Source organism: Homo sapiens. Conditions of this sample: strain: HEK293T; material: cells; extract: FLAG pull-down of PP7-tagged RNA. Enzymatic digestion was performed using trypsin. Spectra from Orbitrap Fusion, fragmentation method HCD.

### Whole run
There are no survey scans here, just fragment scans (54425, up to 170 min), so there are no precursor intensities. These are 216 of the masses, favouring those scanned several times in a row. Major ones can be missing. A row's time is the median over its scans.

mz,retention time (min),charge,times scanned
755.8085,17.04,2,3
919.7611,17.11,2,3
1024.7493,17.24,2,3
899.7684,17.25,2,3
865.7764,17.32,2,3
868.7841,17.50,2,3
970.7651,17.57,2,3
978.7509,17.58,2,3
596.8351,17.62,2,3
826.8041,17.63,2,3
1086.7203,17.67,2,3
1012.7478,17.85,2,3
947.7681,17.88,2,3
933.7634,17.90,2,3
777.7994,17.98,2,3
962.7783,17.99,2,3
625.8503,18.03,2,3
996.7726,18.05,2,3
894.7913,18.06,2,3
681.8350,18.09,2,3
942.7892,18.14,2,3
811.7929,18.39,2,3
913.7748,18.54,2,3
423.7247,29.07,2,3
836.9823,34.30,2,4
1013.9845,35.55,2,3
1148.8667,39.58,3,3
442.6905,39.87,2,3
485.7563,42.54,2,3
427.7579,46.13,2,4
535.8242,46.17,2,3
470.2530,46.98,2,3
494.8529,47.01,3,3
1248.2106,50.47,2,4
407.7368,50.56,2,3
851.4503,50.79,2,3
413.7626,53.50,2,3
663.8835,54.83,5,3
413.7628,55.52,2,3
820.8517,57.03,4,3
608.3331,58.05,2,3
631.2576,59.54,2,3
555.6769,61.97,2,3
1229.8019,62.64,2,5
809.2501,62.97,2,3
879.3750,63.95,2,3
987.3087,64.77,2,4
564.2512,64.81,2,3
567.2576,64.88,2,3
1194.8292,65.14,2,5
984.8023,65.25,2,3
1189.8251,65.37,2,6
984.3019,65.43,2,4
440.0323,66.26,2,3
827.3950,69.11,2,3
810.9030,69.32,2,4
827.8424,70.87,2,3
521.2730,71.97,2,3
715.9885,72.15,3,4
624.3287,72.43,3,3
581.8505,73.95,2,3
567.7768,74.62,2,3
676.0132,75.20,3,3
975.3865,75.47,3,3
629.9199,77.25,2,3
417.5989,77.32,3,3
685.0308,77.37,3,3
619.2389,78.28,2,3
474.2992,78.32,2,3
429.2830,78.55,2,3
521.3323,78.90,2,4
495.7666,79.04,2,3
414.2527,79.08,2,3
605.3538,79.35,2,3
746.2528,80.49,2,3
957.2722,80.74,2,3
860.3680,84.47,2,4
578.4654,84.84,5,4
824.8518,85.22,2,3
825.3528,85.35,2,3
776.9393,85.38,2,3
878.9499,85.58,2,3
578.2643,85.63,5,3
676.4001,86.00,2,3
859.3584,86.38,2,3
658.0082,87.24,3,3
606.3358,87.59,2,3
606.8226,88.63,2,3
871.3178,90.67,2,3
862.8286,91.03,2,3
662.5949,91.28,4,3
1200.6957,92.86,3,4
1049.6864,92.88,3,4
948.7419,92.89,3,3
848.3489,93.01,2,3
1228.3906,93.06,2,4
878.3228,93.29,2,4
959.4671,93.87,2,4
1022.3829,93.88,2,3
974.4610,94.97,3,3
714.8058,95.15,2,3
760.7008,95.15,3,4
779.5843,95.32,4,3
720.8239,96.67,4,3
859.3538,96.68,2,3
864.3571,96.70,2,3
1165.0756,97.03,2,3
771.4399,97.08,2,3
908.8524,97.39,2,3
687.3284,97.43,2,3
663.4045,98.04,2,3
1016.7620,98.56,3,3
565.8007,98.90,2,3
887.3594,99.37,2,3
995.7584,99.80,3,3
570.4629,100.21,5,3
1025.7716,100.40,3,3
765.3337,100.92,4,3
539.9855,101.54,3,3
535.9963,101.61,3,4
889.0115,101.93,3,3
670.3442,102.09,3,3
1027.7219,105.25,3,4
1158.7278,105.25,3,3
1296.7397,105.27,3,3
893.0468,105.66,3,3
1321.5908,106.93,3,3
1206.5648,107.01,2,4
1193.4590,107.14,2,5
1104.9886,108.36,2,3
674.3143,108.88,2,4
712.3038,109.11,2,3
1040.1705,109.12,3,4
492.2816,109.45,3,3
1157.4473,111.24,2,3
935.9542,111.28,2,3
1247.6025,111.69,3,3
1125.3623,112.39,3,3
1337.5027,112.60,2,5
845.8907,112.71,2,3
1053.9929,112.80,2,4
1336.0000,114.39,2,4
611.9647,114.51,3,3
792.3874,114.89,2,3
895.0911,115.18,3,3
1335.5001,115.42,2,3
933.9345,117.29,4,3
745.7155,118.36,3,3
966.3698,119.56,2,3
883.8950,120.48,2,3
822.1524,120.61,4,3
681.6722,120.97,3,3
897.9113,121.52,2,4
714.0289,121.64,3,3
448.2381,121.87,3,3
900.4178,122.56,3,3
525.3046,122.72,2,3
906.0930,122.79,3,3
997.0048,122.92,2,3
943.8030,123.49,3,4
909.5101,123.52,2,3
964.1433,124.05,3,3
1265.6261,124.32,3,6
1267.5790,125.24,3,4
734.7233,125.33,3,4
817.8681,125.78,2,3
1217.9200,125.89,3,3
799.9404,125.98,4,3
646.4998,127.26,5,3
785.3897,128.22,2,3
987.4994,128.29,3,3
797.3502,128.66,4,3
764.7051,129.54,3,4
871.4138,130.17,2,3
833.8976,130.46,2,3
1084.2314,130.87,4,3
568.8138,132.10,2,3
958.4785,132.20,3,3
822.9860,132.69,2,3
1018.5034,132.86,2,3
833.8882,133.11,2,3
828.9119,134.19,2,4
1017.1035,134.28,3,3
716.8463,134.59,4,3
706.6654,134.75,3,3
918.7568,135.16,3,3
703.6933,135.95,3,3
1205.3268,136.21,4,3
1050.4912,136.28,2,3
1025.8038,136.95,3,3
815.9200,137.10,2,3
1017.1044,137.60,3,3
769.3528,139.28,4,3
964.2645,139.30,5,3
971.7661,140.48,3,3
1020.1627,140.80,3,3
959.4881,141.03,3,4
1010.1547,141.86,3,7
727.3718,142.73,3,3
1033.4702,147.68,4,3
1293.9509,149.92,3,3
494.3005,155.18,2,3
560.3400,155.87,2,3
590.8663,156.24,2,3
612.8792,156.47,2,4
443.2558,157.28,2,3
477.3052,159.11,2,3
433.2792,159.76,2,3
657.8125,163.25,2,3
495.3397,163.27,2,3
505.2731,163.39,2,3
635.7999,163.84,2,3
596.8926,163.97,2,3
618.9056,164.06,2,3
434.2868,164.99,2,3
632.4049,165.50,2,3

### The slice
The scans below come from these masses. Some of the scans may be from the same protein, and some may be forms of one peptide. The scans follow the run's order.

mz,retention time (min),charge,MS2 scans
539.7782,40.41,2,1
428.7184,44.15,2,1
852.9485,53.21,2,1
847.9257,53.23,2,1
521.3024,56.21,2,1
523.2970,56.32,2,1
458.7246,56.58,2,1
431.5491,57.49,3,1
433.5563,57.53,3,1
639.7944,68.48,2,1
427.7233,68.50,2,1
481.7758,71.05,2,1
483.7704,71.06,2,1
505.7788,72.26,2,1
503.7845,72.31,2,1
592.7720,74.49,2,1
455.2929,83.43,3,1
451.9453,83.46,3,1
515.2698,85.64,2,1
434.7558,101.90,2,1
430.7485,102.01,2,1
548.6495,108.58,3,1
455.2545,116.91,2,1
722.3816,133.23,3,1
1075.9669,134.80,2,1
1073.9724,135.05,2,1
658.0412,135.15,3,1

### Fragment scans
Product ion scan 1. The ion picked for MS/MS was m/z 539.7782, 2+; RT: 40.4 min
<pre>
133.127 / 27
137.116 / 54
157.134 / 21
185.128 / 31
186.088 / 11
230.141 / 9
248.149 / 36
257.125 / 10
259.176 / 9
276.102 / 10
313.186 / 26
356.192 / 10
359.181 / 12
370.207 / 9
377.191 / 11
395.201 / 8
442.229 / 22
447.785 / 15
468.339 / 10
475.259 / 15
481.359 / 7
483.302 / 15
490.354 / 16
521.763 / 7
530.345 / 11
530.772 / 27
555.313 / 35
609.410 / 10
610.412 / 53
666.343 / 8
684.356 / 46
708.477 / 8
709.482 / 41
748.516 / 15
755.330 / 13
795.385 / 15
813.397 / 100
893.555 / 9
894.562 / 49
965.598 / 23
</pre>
Candidates: {"K[Label:13C(6)15N(2)]EEEEIQR[Label:13C(6)15N(4)]": 0.85, "EK[Label:13C(6)15N(2)]EEEIQR[Label:13C(6)15N(4)]": 0.10}
Source protein: Coiled-coil domain-containing protein 191 (CCDC191, Q8NCU4)
Peaks accounted for (top candidate): 813.397 y6, 684.356 y5, 248.149 b2-18, 555.313 y4, 185.128 y1, 530.772 precursor-18^2+, 313.186 y2, 795.385 y6-18, 377.191 b3-18, 666.343 y5-18, 395.201 b3

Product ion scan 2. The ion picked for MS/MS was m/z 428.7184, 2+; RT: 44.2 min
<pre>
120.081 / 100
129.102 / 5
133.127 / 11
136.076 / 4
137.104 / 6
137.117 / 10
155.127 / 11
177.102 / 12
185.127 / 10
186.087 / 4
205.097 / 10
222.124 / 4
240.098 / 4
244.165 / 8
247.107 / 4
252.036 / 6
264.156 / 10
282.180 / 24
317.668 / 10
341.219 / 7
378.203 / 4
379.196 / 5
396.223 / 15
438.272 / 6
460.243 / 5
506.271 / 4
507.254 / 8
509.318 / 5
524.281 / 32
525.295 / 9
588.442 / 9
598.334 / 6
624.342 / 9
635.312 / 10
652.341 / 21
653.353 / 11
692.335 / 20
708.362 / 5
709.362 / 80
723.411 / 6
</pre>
Candidates: {"FGQQNPR[Label:13C(6)15N(4)]": 0.99}
Source protein: Zinc finger CCCH domain-containing protein 15 (ZC3H15, Q8WU90)
Peaks accounted for: 120.081 immonium F, 709.362 y6, 524.281 y4, 282.180 y2, 652.341 y5, 692.335 y6-17, 396.223 y3, 177.102 a2, 635.312 y5-17, 205.097 b2, 185.127 y1, 507.254 y4-17, 379.196 y3-17, 506.271 y4-18, 186.087 internal-GQ

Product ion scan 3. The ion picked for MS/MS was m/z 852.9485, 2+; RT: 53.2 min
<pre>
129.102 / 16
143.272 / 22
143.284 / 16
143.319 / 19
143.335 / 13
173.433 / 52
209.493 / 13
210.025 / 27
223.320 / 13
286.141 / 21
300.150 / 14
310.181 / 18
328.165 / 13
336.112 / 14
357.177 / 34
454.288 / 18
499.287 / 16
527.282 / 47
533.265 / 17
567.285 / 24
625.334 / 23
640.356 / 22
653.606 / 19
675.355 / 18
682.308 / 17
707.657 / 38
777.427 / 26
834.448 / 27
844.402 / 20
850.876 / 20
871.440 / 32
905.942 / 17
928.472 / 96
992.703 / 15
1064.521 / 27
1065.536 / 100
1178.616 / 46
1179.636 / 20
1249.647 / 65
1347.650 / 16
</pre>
Candidates: {"GVEAVAIHGGK[Label:2H(4)]DQEER[Label:13C(6)]": 0.99}
Source protein: Probable ATP-dependent RNA helicase DDX41 (DDX41, Q9UJV9)
Peaks accounted for: 1065.536 y9, 928.472 y8, 1249.647 y11, 527.282 b6, 1178.616 y10, 357.177 b4, 871.440 y7, 834.448 b9, 777.427 b8, 567.285 y4, 625.334 y11^2+, 640.356 b7, 286.141 b3, 310.181 y2, 682.308 y5, 533.265 y9^2+, 129.102 a2, 499.287 a6

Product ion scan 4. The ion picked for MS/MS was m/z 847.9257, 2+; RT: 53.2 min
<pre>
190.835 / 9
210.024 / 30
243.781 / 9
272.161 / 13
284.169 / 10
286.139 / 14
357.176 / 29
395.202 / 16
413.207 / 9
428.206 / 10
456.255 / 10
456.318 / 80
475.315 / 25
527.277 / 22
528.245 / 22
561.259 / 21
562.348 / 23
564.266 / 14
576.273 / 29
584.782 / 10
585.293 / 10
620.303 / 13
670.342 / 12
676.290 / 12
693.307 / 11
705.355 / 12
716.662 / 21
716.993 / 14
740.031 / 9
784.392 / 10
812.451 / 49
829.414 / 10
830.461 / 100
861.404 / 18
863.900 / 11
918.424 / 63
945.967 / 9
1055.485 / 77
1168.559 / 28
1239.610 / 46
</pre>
Compared with scan 3, this peptide measures about 10.05 Da lighter. The peaks in common include that scan's b3, b4 and b6. Moved by the same mass, divided by the ion's charge: scan 3's y7 to 861.404, y8 to 918.424, y9 to 1055.485, y9^2+ to 528.245, y10 to 1168.559.
Candidates: {"GVEAVAIHGGKDQEER": 0.99}
Source protein: Probable ATP-dependent RNA helicase DDX41 (DDX41, Q9UJV9)
Peaks accounted for: 1055.485 y9, 918.424 y8, 1239.610 y11, 357.176 b4, 576.273 y10-17^2+, 1168.559 y10, 528.245 y9^2+, 527.277 b6, 561.259 y4, 861.404 y7, 286.139 b3, 620.303 y11^2+, 705.355 y13^2+, 676.290 y5, 584.782 y10^2+

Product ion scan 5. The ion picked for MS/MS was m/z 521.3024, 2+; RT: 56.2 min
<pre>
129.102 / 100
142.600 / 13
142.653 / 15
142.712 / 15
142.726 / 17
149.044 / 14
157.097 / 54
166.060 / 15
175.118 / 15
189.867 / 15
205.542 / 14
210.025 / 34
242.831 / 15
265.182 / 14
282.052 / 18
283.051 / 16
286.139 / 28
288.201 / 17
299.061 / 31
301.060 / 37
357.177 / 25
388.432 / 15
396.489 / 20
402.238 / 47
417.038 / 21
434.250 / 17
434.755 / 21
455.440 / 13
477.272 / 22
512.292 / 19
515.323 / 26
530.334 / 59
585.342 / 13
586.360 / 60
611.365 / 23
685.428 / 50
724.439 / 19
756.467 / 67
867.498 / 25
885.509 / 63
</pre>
Compared with scan 4, the neutral mass is about 653.25 Da lighter. The peaks in common include that scan's b3 and b4. Shifted by that mass: that scan's y8 to 265.182 (y3 here), y9 to 402.238 (y4 here), y10 to 515.323 (y5 here), y11 to 586.360 (y6 here).
Candidates: {"GVEAVAIHGGK[Label:2H(4)]": 0.99}
Source protein: Probable ATP-dependent RNA helicase DDX41 (DDX41, Q9UJV9)
Peaks accounted for: 129.102 a2, 756.467 y8, 885.509 y9, 586.360 y6, 157.097 b2, 685.428 y7, 402.238 y4, 286.139 b3, 515.323 y5, 357.177 b4, 867.498 y9-18, 512.292 precursor-18^2+, 434.250 y9-18^2+, 265.182 y3

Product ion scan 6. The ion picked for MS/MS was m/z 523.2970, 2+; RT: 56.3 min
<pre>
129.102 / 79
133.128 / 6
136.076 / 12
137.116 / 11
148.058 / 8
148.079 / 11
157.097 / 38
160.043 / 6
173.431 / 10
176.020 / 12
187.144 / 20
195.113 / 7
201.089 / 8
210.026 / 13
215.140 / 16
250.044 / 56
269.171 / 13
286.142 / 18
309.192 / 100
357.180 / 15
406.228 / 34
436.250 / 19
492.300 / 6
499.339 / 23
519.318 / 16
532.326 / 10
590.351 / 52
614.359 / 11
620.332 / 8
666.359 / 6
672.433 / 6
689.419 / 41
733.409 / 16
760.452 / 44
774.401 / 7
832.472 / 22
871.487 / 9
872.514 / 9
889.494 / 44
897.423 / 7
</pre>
Against scan 5, this peptide measures about 3.99 Da heavier. Recurring here: that scan's b2, b3 and b4. Moved by the same mass: scan 5's y3 to 269.171, y4 to 406.228, y5 to 519.318, y6 to 590.351, y7 to 689.419.
Candidates: {"GVEAVAIHGGK[Label:13C(6)15N(2)]": 0.99}
Source protein: Probable ATP-dependent RNA helicase DDX41 (DDX41, Q9UJV9)
Peaks accounted for: 129.102 a2, 590.351 y6, 760.452 y8, 889.494 y9, 689.419 y7, 157.097 b2, 406.228 y4, 436.250 y9-18^2+, 286.142 b3, 519.318 y5, 357.180 b4, 269.171 y3, 137.116 y1-18, 871.487 y9-18, 201.089 internal-EA

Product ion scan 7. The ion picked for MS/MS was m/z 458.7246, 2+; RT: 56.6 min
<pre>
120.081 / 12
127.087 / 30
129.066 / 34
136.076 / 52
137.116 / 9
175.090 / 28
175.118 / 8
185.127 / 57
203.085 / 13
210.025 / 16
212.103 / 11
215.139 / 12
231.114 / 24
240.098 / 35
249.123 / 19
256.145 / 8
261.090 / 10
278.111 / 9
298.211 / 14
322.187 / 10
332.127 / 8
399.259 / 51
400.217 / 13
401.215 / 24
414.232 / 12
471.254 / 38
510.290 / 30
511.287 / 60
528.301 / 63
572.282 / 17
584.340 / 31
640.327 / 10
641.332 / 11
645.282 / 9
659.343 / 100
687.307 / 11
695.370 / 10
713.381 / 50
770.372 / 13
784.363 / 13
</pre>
Candidates: {"EQMETIR[Label:13C(6)15N(4)]": 0.99}
Source protein: Probable ATP-dependent RNA helicase DDX41 (DDX41, Q9UJV9)
Peaks accounted for: 659.343 y5, 528.301 y4, 185.127 y1, 399.259 y3, 240.098 b2-18, 510.290 y4-18, 298.211 y2, 770.372 y6-17, 641.332 y5-18

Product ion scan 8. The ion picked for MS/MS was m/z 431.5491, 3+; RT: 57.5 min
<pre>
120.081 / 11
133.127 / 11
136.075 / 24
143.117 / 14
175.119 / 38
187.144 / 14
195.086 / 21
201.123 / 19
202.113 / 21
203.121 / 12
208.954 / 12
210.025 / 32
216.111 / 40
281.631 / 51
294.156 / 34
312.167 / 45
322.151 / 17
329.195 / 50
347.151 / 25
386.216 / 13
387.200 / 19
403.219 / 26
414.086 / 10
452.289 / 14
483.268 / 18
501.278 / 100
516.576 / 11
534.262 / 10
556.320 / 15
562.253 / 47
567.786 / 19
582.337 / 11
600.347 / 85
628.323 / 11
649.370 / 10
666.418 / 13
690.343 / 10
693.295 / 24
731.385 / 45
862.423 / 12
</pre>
Candidates: {"HGVHMMVATPGR": 0.99}
Source protein: Probable ATP-dependent RNA helicase DDX41 (DDX41, Q9UJV9)
Peaks accounted for: 501.278 y5, 600.347 y6, 281.631 b5^2+, 329.195 y3, 562.253 b5, 731.385 y7, 312.167 y3-17, 216.111 b4^2+, 175.119 y1, 294.156 b3, 347.151 b6^2+, 693.295 b6, 195.086 b2, 483.268 y5-18, 862.423 y8, 582.337 y6-18, 534.262 a5

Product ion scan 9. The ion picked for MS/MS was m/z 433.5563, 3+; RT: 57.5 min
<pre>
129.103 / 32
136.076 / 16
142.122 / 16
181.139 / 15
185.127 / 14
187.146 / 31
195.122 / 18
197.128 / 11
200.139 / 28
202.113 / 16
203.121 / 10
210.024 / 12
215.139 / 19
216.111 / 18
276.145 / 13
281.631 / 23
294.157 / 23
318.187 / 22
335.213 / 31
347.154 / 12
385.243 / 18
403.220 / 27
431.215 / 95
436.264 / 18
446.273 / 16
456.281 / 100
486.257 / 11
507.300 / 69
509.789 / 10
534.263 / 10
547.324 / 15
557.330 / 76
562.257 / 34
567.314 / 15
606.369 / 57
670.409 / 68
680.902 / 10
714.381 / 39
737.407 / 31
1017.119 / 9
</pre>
Compared with scan 8, the neutral mass is about 6.02 Da heavier. The peaks in common include scan 8's b3, b4^2+, b5, b5^2+ and b6^2+. Shifted by that mass: that scan's y1 to 181.139, y3 to 335.213, y5 to 507.300, y6 to 606.369, y7 to 737.407.
Candidates: {"HGVHMMVATPGR[Label:13C(6)]": 0.99}
Source protein: Probable ATP-dependent RNA helicase DDX41 (DDX41, Q9UJV9)
Peaks accounted for: 431.215 b4, 507.300 y5, 606.369 y6, 562.257 b5, 335.213 y3, 737.407 y7, 403.220 a4, 281.631 b5^2+, 294.157 b3, 318.187 y3-17, 436.264 y4, 216.111 b4^2+, 181.139 y1, 276.145 b3-18, 347.154 b6^2+, 534.263 a5

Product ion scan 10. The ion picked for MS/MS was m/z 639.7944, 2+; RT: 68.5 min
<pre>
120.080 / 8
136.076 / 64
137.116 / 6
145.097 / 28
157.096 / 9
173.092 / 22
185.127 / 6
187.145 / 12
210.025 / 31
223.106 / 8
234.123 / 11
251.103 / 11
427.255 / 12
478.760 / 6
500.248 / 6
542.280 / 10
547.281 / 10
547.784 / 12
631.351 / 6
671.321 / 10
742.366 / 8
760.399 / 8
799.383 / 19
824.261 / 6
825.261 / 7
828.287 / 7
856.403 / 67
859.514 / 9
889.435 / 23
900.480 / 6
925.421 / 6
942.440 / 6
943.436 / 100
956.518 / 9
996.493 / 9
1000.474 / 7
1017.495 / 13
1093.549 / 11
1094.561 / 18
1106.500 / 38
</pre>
Candidates: {"TAYSGGAEDLER[Label:13C(6)15N(4)]": 0.99}
Source protein: RNA-binding motif protein, X-linked 2 (RBMX2, Q9Y388)
Peaks accounted for: 943.436 y9, 856.403 y8, 136.076 immonium Y, 1106.500 y10, 145.097 a2, 173.092 b2, 799.383 y7, 427.255 y3, 251.103 internal-YS, 671.321 y5, 542.280 y4, 742.366 y6, 223.106 internal-YS-28, 925.421 y9-18, 185.127 y1

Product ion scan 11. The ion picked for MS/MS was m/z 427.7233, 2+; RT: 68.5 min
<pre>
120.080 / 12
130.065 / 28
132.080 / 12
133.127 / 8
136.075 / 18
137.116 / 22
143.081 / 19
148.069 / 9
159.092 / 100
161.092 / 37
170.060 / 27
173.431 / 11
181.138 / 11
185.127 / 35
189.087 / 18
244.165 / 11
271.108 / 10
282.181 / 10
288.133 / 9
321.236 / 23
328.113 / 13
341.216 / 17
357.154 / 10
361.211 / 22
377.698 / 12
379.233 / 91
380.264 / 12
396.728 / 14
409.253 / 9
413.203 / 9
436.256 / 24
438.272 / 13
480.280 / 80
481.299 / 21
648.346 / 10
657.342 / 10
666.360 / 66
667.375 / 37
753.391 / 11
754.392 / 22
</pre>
Candidates: {"TSWTPPR[Label:13C(6)15N(4)]": 0.99}
Source protein: Probable ATP-dependent RNA helicase DDX41 (DDX41, Q9UJV9)
Peaks accounted for: 159.092 immonium W, 379.233 y3, 480.280 y4, 666.360 y5, 161.092 a2, 185.127 y1, 189.087 b2, 753.391 y6, 357.154 b3-18, 282.181 y2, 648.346 y5-18, 288.133 internal-WT

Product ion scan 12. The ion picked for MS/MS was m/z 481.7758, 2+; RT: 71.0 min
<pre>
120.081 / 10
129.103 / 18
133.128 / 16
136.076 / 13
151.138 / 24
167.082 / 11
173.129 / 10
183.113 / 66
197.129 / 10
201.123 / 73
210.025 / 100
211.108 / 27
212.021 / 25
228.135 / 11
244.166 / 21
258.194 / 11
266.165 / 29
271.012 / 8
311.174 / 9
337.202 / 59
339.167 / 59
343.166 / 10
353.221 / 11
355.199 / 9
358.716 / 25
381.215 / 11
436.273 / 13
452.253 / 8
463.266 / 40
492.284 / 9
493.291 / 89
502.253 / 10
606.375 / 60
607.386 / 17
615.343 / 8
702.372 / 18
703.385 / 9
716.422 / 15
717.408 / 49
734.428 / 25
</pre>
Candidates: {"EVQLGVADK[Label:2H(4)]": 0.99}
Source protein: RNA-binding motif protein, X-linked 2 (RBMX2, Q9Y388)
Peaks accounted for: 493.291 y5, 201.123 a2, 606.375 y6, 339.167 b3-18, 337.202 y3, 717.408 y7-17, 266.165 y2, 211.108 b2-18, 734.428 y7, 358.716 y7-18^2+, 151.138 y1, 133.128 y1-18, 716.422 y7-18, 436.273 y4, 228.135 internal-VQ, 452.253 b4-18

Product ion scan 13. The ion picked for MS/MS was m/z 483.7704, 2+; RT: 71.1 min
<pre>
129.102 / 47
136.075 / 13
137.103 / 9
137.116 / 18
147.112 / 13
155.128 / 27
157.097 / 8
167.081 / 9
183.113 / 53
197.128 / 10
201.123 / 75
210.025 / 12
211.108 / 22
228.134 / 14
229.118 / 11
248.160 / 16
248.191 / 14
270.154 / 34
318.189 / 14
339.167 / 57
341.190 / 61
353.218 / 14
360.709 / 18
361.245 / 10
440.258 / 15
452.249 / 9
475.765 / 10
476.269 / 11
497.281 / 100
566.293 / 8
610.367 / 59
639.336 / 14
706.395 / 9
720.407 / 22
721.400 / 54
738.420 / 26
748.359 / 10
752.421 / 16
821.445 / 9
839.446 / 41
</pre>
Relative to scan 12, the neutral mass is about 3.99 Da heavier. Shifted by that mass: scan 12's y1 to 155.128, y2 to 270.154, y3 to 341.190, y4 to 440.258, y5 to 497.281.
Candidates: {"EVQLGVADK[Label:13C(6)15N(2)]": 0.99}
Source protein: RNA-binding motif protein, X-linked 2 (RBMX2, Q9Y388)
Peaks accounted for: 497.281 y5, 201.123 a2, 341.190 y3, 610.367 y6, 339.167 b3-18, 721.400 y7-17, 129.102 internal-GV-28, 270.154 y2, 155.128 y1, 738.420 y7, 211.108 b2-18, 720.407 y7-18, 360.709 y7-18^2+, 137.116 y1-18, 440.258 y4, 228.134 internal-VQ, 229.118 b2, 452.249 b4-18, 157.097 internal-GV

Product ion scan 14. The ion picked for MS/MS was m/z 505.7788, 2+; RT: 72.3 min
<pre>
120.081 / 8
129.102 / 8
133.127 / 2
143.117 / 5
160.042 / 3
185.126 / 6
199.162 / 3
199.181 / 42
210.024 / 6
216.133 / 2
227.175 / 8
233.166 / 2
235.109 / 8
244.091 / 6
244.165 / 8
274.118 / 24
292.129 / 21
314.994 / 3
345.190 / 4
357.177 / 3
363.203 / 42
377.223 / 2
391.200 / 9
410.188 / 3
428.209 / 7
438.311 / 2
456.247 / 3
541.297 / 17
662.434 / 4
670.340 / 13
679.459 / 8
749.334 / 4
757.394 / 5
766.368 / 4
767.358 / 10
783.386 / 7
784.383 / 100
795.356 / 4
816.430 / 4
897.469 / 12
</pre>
Candidates: {"LINELNER[Label:13C(6)15N(4)]": 0.99}
Source protein: RNA-binding motif protein, X-linked 2 (RBMX2, Q9Y388)
Peaks accounted for: 784.383 y6, 199.181 a2, 541.297 y4, 670.340 y5, 897.469 y7, 767.358 y6-17, 227.175 b2, 428.209 y3, 185.126 y1, 244.091 internal-NE, 766.368 y6-18, 357.177 internal-INE

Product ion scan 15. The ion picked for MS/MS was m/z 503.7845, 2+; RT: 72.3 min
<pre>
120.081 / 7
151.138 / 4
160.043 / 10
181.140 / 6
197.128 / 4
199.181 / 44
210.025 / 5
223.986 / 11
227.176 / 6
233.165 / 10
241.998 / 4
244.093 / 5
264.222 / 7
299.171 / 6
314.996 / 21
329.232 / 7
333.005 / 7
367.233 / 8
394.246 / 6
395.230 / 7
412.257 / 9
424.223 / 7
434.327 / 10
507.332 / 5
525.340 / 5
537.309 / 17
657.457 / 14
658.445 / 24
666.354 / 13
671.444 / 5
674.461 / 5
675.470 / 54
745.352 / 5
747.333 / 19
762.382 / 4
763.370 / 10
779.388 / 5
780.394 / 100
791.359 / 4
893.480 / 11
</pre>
Compared with scan 14, this peptide measures about 3.99 Da lighter. The peaks in common include scan 14's b2. Moved by the same mass: scan 14's y1 to 181.140, y3 to 424.223, y4 to 537.309, y5 to 666.354, y6 to 780.394.
Candidates: {"LINELNER[Label:13C(6)]": 0.99}
Source protein: RNA-binding motif protein, X-linked 2 (RBMX2, Q9Y388)
Peaks accounted for: 780.394 y6, 199.181 a2, 537.309 y4, 666.354 y5, 893.480 y7, 763.370 y6-17, 424.223 y3, 181.140 y1, 227.176 b2, 244.093 internal-NE, 762.382 y6-18

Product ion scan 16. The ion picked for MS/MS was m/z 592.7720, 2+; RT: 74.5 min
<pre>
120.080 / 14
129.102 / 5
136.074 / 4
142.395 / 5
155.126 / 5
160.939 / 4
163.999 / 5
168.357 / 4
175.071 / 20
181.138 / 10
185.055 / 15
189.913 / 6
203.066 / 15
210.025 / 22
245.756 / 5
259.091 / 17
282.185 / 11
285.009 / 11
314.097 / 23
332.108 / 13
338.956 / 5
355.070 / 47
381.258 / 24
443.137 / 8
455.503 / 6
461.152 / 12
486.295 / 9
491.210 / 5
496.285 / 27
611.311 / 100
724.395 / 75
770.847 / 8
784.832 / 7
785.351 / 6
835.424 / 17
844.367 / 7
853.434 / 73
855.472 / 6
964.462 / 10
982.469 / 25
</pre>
Candidates: {"DSEEIDDVTR[Label:13C(6)]": 0.99}
Source protein: RNA-binding motif protein, X-linked 2 (RBMX2, Q9Y388)
Peaks accounted for: 611.311 y5, 724.395 y6, 853.434 y7, 496.285 y4, 982.469 y8, 381.258 y3, 314.097 b3-18, 175.071 a2, 259.091 internal-EE, 835.424 y7-18, 203.066 b2, 185.055 b2-18, 332.108 b3, 461.152 b4, 282.185 y2, 181.138 y1, 964.462 y8-18, 443.137 b4-18

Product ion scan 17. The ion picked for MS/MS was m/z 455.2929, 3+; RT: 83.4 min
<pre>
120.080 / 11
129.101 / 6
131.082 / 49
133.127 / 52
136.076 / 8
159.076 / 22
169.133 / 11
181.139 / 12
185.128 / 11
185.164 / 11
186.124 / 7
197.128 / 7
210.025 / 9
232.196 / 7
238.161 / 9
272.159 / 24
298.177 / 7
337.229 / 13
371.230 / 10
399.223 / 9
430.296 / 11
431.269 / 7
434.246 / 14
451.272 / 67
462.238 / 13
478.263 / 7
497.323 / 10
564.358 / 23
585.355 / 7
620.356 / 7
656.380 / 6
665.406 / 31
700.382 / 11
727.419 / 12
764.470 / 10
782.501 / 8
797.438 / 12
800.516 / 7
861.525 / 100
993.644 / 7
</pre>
Candidates: {"SALVK[Label:2H(4)]PVTINVGR[Label:13C(6)]": 0.99}
Source protein: Probable ATP-dependent RNA helicase DDX41 (DDX41, Q9UJV9)
Peaks accounted for: 861.525 y8, 451.272 y4, 131.082 a2, 665.406 y6, 272.159 b3, 564.358 y5, 159.076 b2, 434.246 y4-17, 337.229 y3, 181.139 y1, 185.128 internal-AL, 169.133 internal-PV-28, 430.296 internal-K[Label:2H(4)]PVT, 371.230 b4, 764.470 y7, 497.323 y9^2+, 238.161 y2, 782.501 b8-18, 298.177 internal-PVT, 431.269 y8^2+, 993.644 y9, 232.196 internal-VK[Label:2H(4)], 800.516 b8, 197.128 internal-PV

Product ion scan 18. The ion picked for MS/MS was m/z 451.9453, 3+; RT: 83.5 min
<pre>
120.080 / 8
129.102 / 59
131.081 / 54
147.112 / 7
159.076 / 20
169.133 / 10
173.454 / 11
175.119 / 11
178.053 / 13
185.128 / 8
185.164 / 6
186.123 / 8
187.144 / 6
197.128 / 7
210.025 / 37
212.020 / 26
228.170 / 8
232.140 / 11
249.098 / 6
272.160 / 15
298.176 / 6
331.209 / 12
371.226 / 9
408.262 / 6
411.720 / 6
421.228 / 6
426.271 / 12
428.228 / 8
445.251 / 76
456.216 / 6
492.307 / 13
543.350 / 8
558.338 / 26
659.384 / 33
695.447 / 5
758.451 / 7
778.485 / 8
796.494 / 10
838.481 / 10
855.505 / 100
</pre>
Compared with scan 17, the neutral mass is about 10.04 Da lighter. The peaks in common include scan 17's b2, b3 and b4. Shifted by that mass, divided by the ion's charge: that scan's y9^2+ to 492.307.
Candidates: {"SALVKPVTINVGR": 0.99}
Source protein: Probable ATP-dependent RNA helicase DDX41 (DDX41, Q9UJV9)
Peaks accounted for: 855.505 y8, 445.251 y4, 131.081 a2, 659.384 y6, 558.338 y5, 159.076 b2, 272.160 b3, 492.307 y9^2+, 331.209 y3, 426.271 internal-KPVT, 175.119 y1, 232.140 y2, 838.481 y8-17, 169.133 internal-PV-28, 796.494 b8, 371.226 b4, 228.170 internal-VK, 185.128 internal-AL, 428.228 y4-17, 778.485 b8-18, 758.451 y7, 197.128 internal-PV, 298.176 internal-PVT, 695.447 b7

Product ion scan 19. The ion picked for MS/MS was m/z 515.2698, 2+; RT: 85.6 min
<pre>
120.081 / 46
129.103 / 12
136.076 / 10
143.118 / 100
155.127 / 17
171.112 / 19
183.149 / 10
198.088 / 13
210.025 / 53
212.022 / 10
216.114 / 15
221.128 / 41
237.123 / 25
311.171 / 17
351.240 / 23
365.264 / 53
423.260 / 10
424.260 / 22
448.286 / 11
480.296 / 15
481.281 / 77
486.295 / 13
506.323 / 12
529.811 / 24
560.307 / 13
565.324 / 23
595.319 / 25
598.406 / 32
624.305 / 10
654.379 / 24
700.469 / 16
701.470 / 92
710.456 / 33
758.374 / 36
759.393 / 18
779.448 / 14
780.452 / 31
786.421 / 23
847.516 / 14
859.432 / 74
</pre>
Candidates: {"GITYDDPIK[Label:13C(6)15N(2)]": 0.99}
Source protein: Probable ATP-dependent RNA helicase DDX41 (DDX41, Q9UJV9)
Peaks accounted for: 143.118 a2, 859.432 y7, 365.264 y3, 758.374 y6, 595.319 y5, 171.112 b2, 155.127 y1, 480.296 y4, 136.076 immonium Y

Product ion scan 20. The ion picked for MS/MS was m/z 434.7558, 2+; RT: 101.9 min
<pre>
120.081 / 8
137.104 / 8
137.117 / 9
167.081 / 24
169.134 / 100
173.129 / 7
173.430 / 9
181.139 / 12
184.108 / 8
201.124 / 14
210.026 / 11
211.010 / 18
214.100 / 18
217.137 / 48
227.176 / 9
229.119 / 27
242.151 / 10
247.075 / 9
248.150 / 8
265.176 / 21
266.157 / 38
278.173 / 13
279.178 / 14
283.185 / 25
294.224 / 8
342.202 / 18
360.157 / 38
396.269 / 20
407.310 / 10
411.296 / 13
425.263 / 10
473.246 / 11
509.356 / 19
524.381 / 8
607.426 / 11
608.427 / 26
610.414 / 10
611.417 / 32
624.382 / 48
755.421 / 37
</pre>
Candidates: {"LMDLLQK[Label:13C(6)15N(2)]": 0.99}
Source protein: Probable ATP-dependent RNA helicase DDX41 (DDX41, Q9UJV9)
Peaks accounted for: 217.137 a2, 624.382 y5, 266.157 y2-17, 360.157 b3, 755.421 y6, 283.185 y2, 265.176 y2-18, 396.269 y3, 509.356 y4, 342.202 internal-DLL, 473.246 b4, 137.117 y1-18

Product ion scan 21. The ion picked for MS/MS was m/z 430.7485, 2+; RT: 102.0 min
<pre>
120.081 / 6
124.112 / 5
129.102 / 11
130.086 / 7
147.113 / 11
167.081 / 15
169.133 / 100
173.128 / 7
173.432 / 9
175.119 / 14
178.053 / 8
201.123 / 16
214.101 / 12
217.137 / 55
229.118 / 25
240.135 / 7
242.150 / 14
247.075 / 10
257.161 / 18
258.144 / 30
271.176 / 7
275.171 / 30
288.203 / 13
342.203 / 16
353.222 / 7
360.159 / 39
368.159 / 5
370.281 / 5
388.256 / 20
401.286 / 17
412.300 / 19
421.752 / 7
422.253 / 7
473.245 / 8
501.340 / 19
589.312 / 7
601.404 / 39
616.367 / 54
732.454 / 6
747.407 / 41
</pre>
Compared with scan 20, this peptide measures about 8.01 Da lighter. Shared peaks include scan 20's b3 and b4. Moved by the same mass: that scan's y2 to 275.171, y3 to 388.256, y4 to 501.340, y5 to 616.367, y6 to 747.407.
Candidates: {"LMDLLQK": 0.99}
Source protein: Probable ATP-dependent RNA helicase DDX41 (DDX41, Q9UJV9)
Peaks accounted for: 217.137 a2, 616.367 y5, 747.407 y6, 360.159 b3, 258.144 y2-17, 275.171 y2, 229.118 internal-DL, 388.256 y3, 501.340 y4, 257.161 y2-18, 342.203 internal-DLL, 201.123 internal-DL-28, 242.150 internal-LQ, 147.113 y1, 129.102 y1-18, 247.075 internal-MD, 473.245 b4, 130.086 y1-17

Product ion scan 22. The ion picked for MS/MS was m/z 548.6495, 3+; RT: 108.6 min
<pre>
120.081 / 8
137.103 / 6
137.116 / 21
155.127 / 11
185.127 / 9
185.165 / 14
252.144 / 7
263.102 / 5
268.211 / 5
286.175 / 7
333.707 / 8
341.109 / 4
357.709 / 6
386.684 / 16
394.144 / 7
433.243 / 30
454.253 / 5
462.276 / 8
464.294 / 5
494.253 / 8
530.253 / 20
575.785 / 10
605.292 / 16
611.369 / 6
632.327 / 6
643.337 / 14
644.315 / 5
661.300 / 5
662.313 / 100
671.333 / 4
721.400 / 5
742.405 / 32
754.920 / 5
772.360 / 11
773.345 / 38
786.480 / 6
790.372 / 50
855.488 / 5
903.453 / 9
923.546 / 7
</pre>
Candidates: {"K[Label:13C(6)15N(2)]ADVDAIHEYLLLK[Label:13C(6)15N(2)]": 0.85, "another sequence or form": 0.15}
Source protein: Probable ATP-dependent RNA helicase DDX41 (DDX41, Q9UJV9)
Peaks accounted for: 137.116 y1-18, 155.127 y1, 575.785 b10^2+, 494.253 b9^2+, 462.276 y7^2+, 923.546 y7, 632.327 b11^2+, 786.480 y6, 268.211 y2, 721.400 b7

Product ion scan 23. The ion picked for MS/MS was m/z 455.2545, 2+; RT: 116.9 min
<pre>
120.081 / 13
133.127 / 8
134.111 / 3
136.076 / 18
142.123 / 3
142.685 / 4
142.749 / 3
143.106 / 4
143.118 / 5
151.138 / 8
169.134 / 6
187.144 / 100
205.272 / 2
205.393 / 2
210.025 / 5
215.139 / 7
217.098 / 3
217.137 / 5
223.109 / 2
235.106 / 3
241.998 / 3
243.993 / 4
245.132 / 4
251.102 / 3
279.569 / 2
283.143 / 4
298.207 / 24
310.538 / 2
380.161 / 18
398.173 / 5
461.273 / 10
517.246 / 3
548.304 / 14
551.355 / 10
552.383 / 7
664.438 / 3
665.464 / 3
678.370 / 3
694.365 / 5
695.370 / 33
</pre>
Candidates: {"TIFSYFK[Label:2H(4)]": 0.99}
Source protein: Probable ATP-dependent RNA helicase DDX41 (DDX41, Q9UJV9)
Peaks accounted for: 187.144 a2, 695.370 y5, 298.207 y2, 380.161 internal-FSY-18, 136.076 immonium Y, 548.304 y4, 120.081 immonium F, 461.273 y3, 133.127 y1-18, 151.138 y1, 215.139 b2, 398.173 internal-FSY, 235.106 internal-FS, 251.102 internal-SY, 217.098 internal-FS-18, 134.111 y1-17, 223.109 internal-SY-28

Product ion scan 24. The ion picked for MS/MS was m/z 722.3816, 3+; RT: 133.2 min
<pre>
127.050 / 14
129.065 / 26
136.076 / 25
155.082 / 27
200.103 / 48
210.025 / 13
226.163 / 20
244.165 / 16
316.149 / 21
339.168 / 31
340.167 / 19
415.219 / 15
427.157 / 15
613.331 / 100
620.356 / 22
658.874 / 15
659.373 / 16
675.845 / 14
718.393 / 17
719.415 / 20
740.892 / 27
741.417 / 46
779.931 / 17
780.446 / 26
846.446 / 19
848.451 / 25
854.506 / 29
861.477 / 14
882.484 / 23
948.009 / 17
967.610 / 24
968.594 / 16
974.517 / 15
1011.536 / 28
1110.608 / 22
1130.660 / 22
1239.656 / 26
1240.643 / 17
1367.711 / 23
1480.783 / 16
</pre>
Candidates: {"AGAASLDVIQEVEYVK[Label:13C(6)15N(2)]EEAK[Label:13C(6)15N(2)]": 0.99}
Source protein: Probable ATP-dependent RNA helicase DDX41 (DDX41, Q9UJV9)
Peaks accounted for: 200.103 b3, 1011.536 y8, 740.892 y12^2+, 129.065 b2, 1239.656 y10, 136.076 immonium Y, 882.484 y7, 1367.711 y11, 1110.608 y9, 620.356 y5, 316.149 internal-SLD, 719.415 y6, 226.163 y2, 340.167 b5-18, 948.009 y16^2+, 1480.783 y12, 415.219 internal-SLDV, 974.517 y17-18^2+, 675.845 y11-17^2+

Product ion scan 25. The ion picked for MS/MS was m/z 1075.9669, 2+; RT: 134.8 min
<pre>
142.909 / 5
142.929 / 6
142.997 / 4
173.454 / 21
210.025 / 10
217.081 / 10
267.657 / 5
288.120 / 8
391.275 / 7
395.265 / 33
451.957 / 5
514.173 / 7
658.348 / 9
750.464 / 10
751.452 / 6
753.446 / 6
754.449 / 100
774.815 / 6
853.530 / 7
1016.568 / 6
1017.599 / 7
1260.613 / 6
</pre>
Candidates: {"SEAEDEDDEDYVPYVPLR[Label:13C(6)15N(4)]": 0.90}
Source protein: Probable ATP-dependent RNA helicase DDX41 (DDX41, Q9UJV9)
Peaks accounted for: 754.449 y6, 395.265 y3, 217.081 b2, 288.120 b3, 853.530 y7, 514.173 b5-18, 1016.568 y8

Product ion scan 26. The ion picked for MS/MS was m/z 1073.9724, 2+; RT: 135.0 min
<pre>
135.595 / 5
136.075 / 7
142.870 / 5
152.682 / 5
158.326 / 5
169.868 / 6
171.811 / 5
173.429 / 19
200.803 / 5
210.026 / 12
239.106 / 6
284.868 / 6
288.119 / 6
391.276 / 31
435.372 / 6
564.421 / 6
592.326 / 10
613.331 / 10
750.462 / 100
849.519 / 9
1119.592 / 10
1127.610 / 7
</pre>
Relative to scan 25, the neutral mass is about 3.99 Da lighter. Shared peaks include that scan's b3. Moved by the same mass: scan 25's y3 to 391.276, y6 to 750.462.
Candidates: {"SEAEDEDDEDYVPYVPLR[Label:13C(6)]": 0.90}
Source protein: Probable ATP-dependent RNA helicase DDX41 (DDX41, Q9UJV9)
Peaks accounted for: 750.462 y6, 391.276 y3, 849.519 y7, 136.075 immonium Y, 1127.610 y9, 288.119 b3

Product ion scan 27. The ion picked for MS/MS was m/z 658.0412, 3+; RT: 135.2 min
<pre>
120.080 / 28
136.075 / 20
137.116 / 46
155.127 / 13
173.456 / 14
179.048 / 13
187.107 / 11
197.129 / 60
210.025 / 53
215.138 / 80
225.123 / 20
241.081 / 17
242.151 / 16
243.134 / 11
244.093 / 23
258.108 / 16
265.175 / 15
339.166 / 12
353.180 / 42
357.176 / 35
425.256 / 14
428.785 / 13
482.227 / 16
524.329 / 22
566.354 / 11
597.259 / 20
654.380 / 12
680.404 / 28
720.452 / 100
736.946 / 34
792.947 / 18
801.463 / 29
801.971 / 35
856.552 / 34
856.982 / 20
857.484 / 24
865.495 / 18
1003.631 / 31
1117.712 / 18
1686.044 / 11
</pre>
Candidates: {"ELQELNELFK[Label:13C(6)15N(2)]PVVAAQK[Label:13C(6)15N(2)]": 0.99}
Source protein: Zinc finger CCCH domain-containing protein 15 (ZC3H15, Q8WU90)
Peaks accounted for: 720.452 y7, 215.138 a2, 197.129 internal-PV, 137.116 y1-18, 353.180 b3-18, 357.176 internal-ELN, 801.971 y14^2+ isotope, 856.552 y8, 736.946 y13^2+, 1003.631 y9, 801.463 y14^2+, 120.080 immonium F, 680.404 y12^2+, 857.484 y15-17^2+ isotope, 244.093 internal-NE, 524.329 y5, 225.123 b2-18, 856.982 y15-17^2+, 792.947 y14-17^2+, 865.495 y15^2+, 242.151 internal-LQ, 258.108 internal-QE, 482.227 b4-18, 265.175 y2-18, 425.256 y4, 155.127 y1, 428.785 y8^2+, 339.166 internal-ELN-18, 243.134 b2

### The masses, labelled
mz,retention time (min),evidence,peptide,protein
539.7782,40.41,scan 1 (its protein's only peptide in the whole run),K[Label:13C(6)15N(2)]EEEEIQR[Label:13C(6)15N(4)],CCDC191 (rests on one peptide)
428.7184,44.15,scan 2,FGQQNPR[Label:13C(6)15N(4)],ZC3H15
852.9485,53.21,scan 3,GVEAVAIHGGK[Label:2H(4)]DQEER[Label:13C(6)],DDX41
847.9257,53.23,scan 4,GVEAVAIHGGKDQEER,DDX41
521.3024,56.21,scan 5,GVEAVAIHGGK[Label:2H(4)],DDX41
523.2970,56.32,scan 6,GVEAVAIHGGK[Label:13C(6)15N(2)],DDX41
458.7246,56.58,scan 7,EQMETIR[Label:13C(6)15N(4)],DDX41
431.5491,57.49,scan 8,HGVHMMVATPGR,DDX41
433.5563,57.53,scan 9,HGVHMMVATPGR[Label:13C(6)],DDX41
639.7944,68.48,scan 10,TAYSGGAEDLER[Label:13C(6)15N(4)],RBMX2
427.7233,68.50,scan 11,TSWTPPR[Label:13C(6)15N(4)],DDX41
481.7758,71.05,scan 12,EVQLGVADK[Label:2H(4)],RBMX2
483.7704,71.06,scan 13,EVQLGVADK[Label:13C(6)15N(2)],RBMX2
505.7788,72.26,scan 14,LINELNER[Label:13C(6)15N(4)],RBMX2
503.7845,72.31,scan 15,LINELNER[Label:13C(6)],RBMX2
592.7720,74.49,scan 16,DSEEIDDVTR[Label:13C(6)],RBMX2
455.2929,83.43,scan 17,SALVK[Label:2H(4)]PVTINVGR[Label:13C(6)],DDX41
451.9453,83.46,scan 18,SALVKPVTINVGR,DDX41
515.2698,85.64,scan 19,GITYDDPIK[Label:13C(6)15N(2)],DDX41
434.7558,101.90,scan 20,LMDLLQK[Label:13C(6)15N(2)],DDX41
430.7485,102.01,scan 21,LMDLLQK,DDX41
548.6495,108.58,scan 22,K[Label:13C(6)15N(2)]ADVDAIHEYLLLK[Label:13C(6)15N(2)],DDX41
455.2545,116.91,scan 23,TIFSYFK[Label:2H(4)],DDX41
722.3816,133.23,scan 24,AGAASLDVIQEVEYVK[Label:13C(6)15N(2)]EEAK[Label:13C(6)15N(2)],DDX41
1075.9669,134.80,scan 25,SEAEDEDDEDYVPYVPLR[Label:13C(6)15N(4)],DDX41
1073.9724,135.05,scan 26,SEAEDEDDEDYVPYVPLR[Label:13C(6)],DDX41
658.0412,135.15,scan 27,ELQELNELFK[Label:13C(6)15N(2)]PVVAAQK[Label:13C(6)15N(2)],ZC3H15

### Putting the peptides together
- Scans 2 and 27: 2 peptides of Zinc finger CCCH domain-containing protein 15 (ZC3H15, Q8WU90). These scans cover residues 52-58 and 77-93 of its 426 residues.
- Scans 3, 4, 5, 6, 7, 8, 9, 11, 17, 18, 19, 20, 21, 22, 23, 24, 25 and 26: 12 peptides of Probable ATP-dependent RNA helicase DDX41 (DDX41, Q9UJV9). These scans cover residues 23-40, 135-150, 305-330, 360-366, 388-420 and 442-471 of its 622 residues.
- Scans 10, 12, 13, 14, 15 and 16: 4 peptides of RNA-binding motif protein, X-linked 2 (RBMX2, Q9Y388). These scans cover residues 9-25, 120-129 and 229-240 of its 322 residues.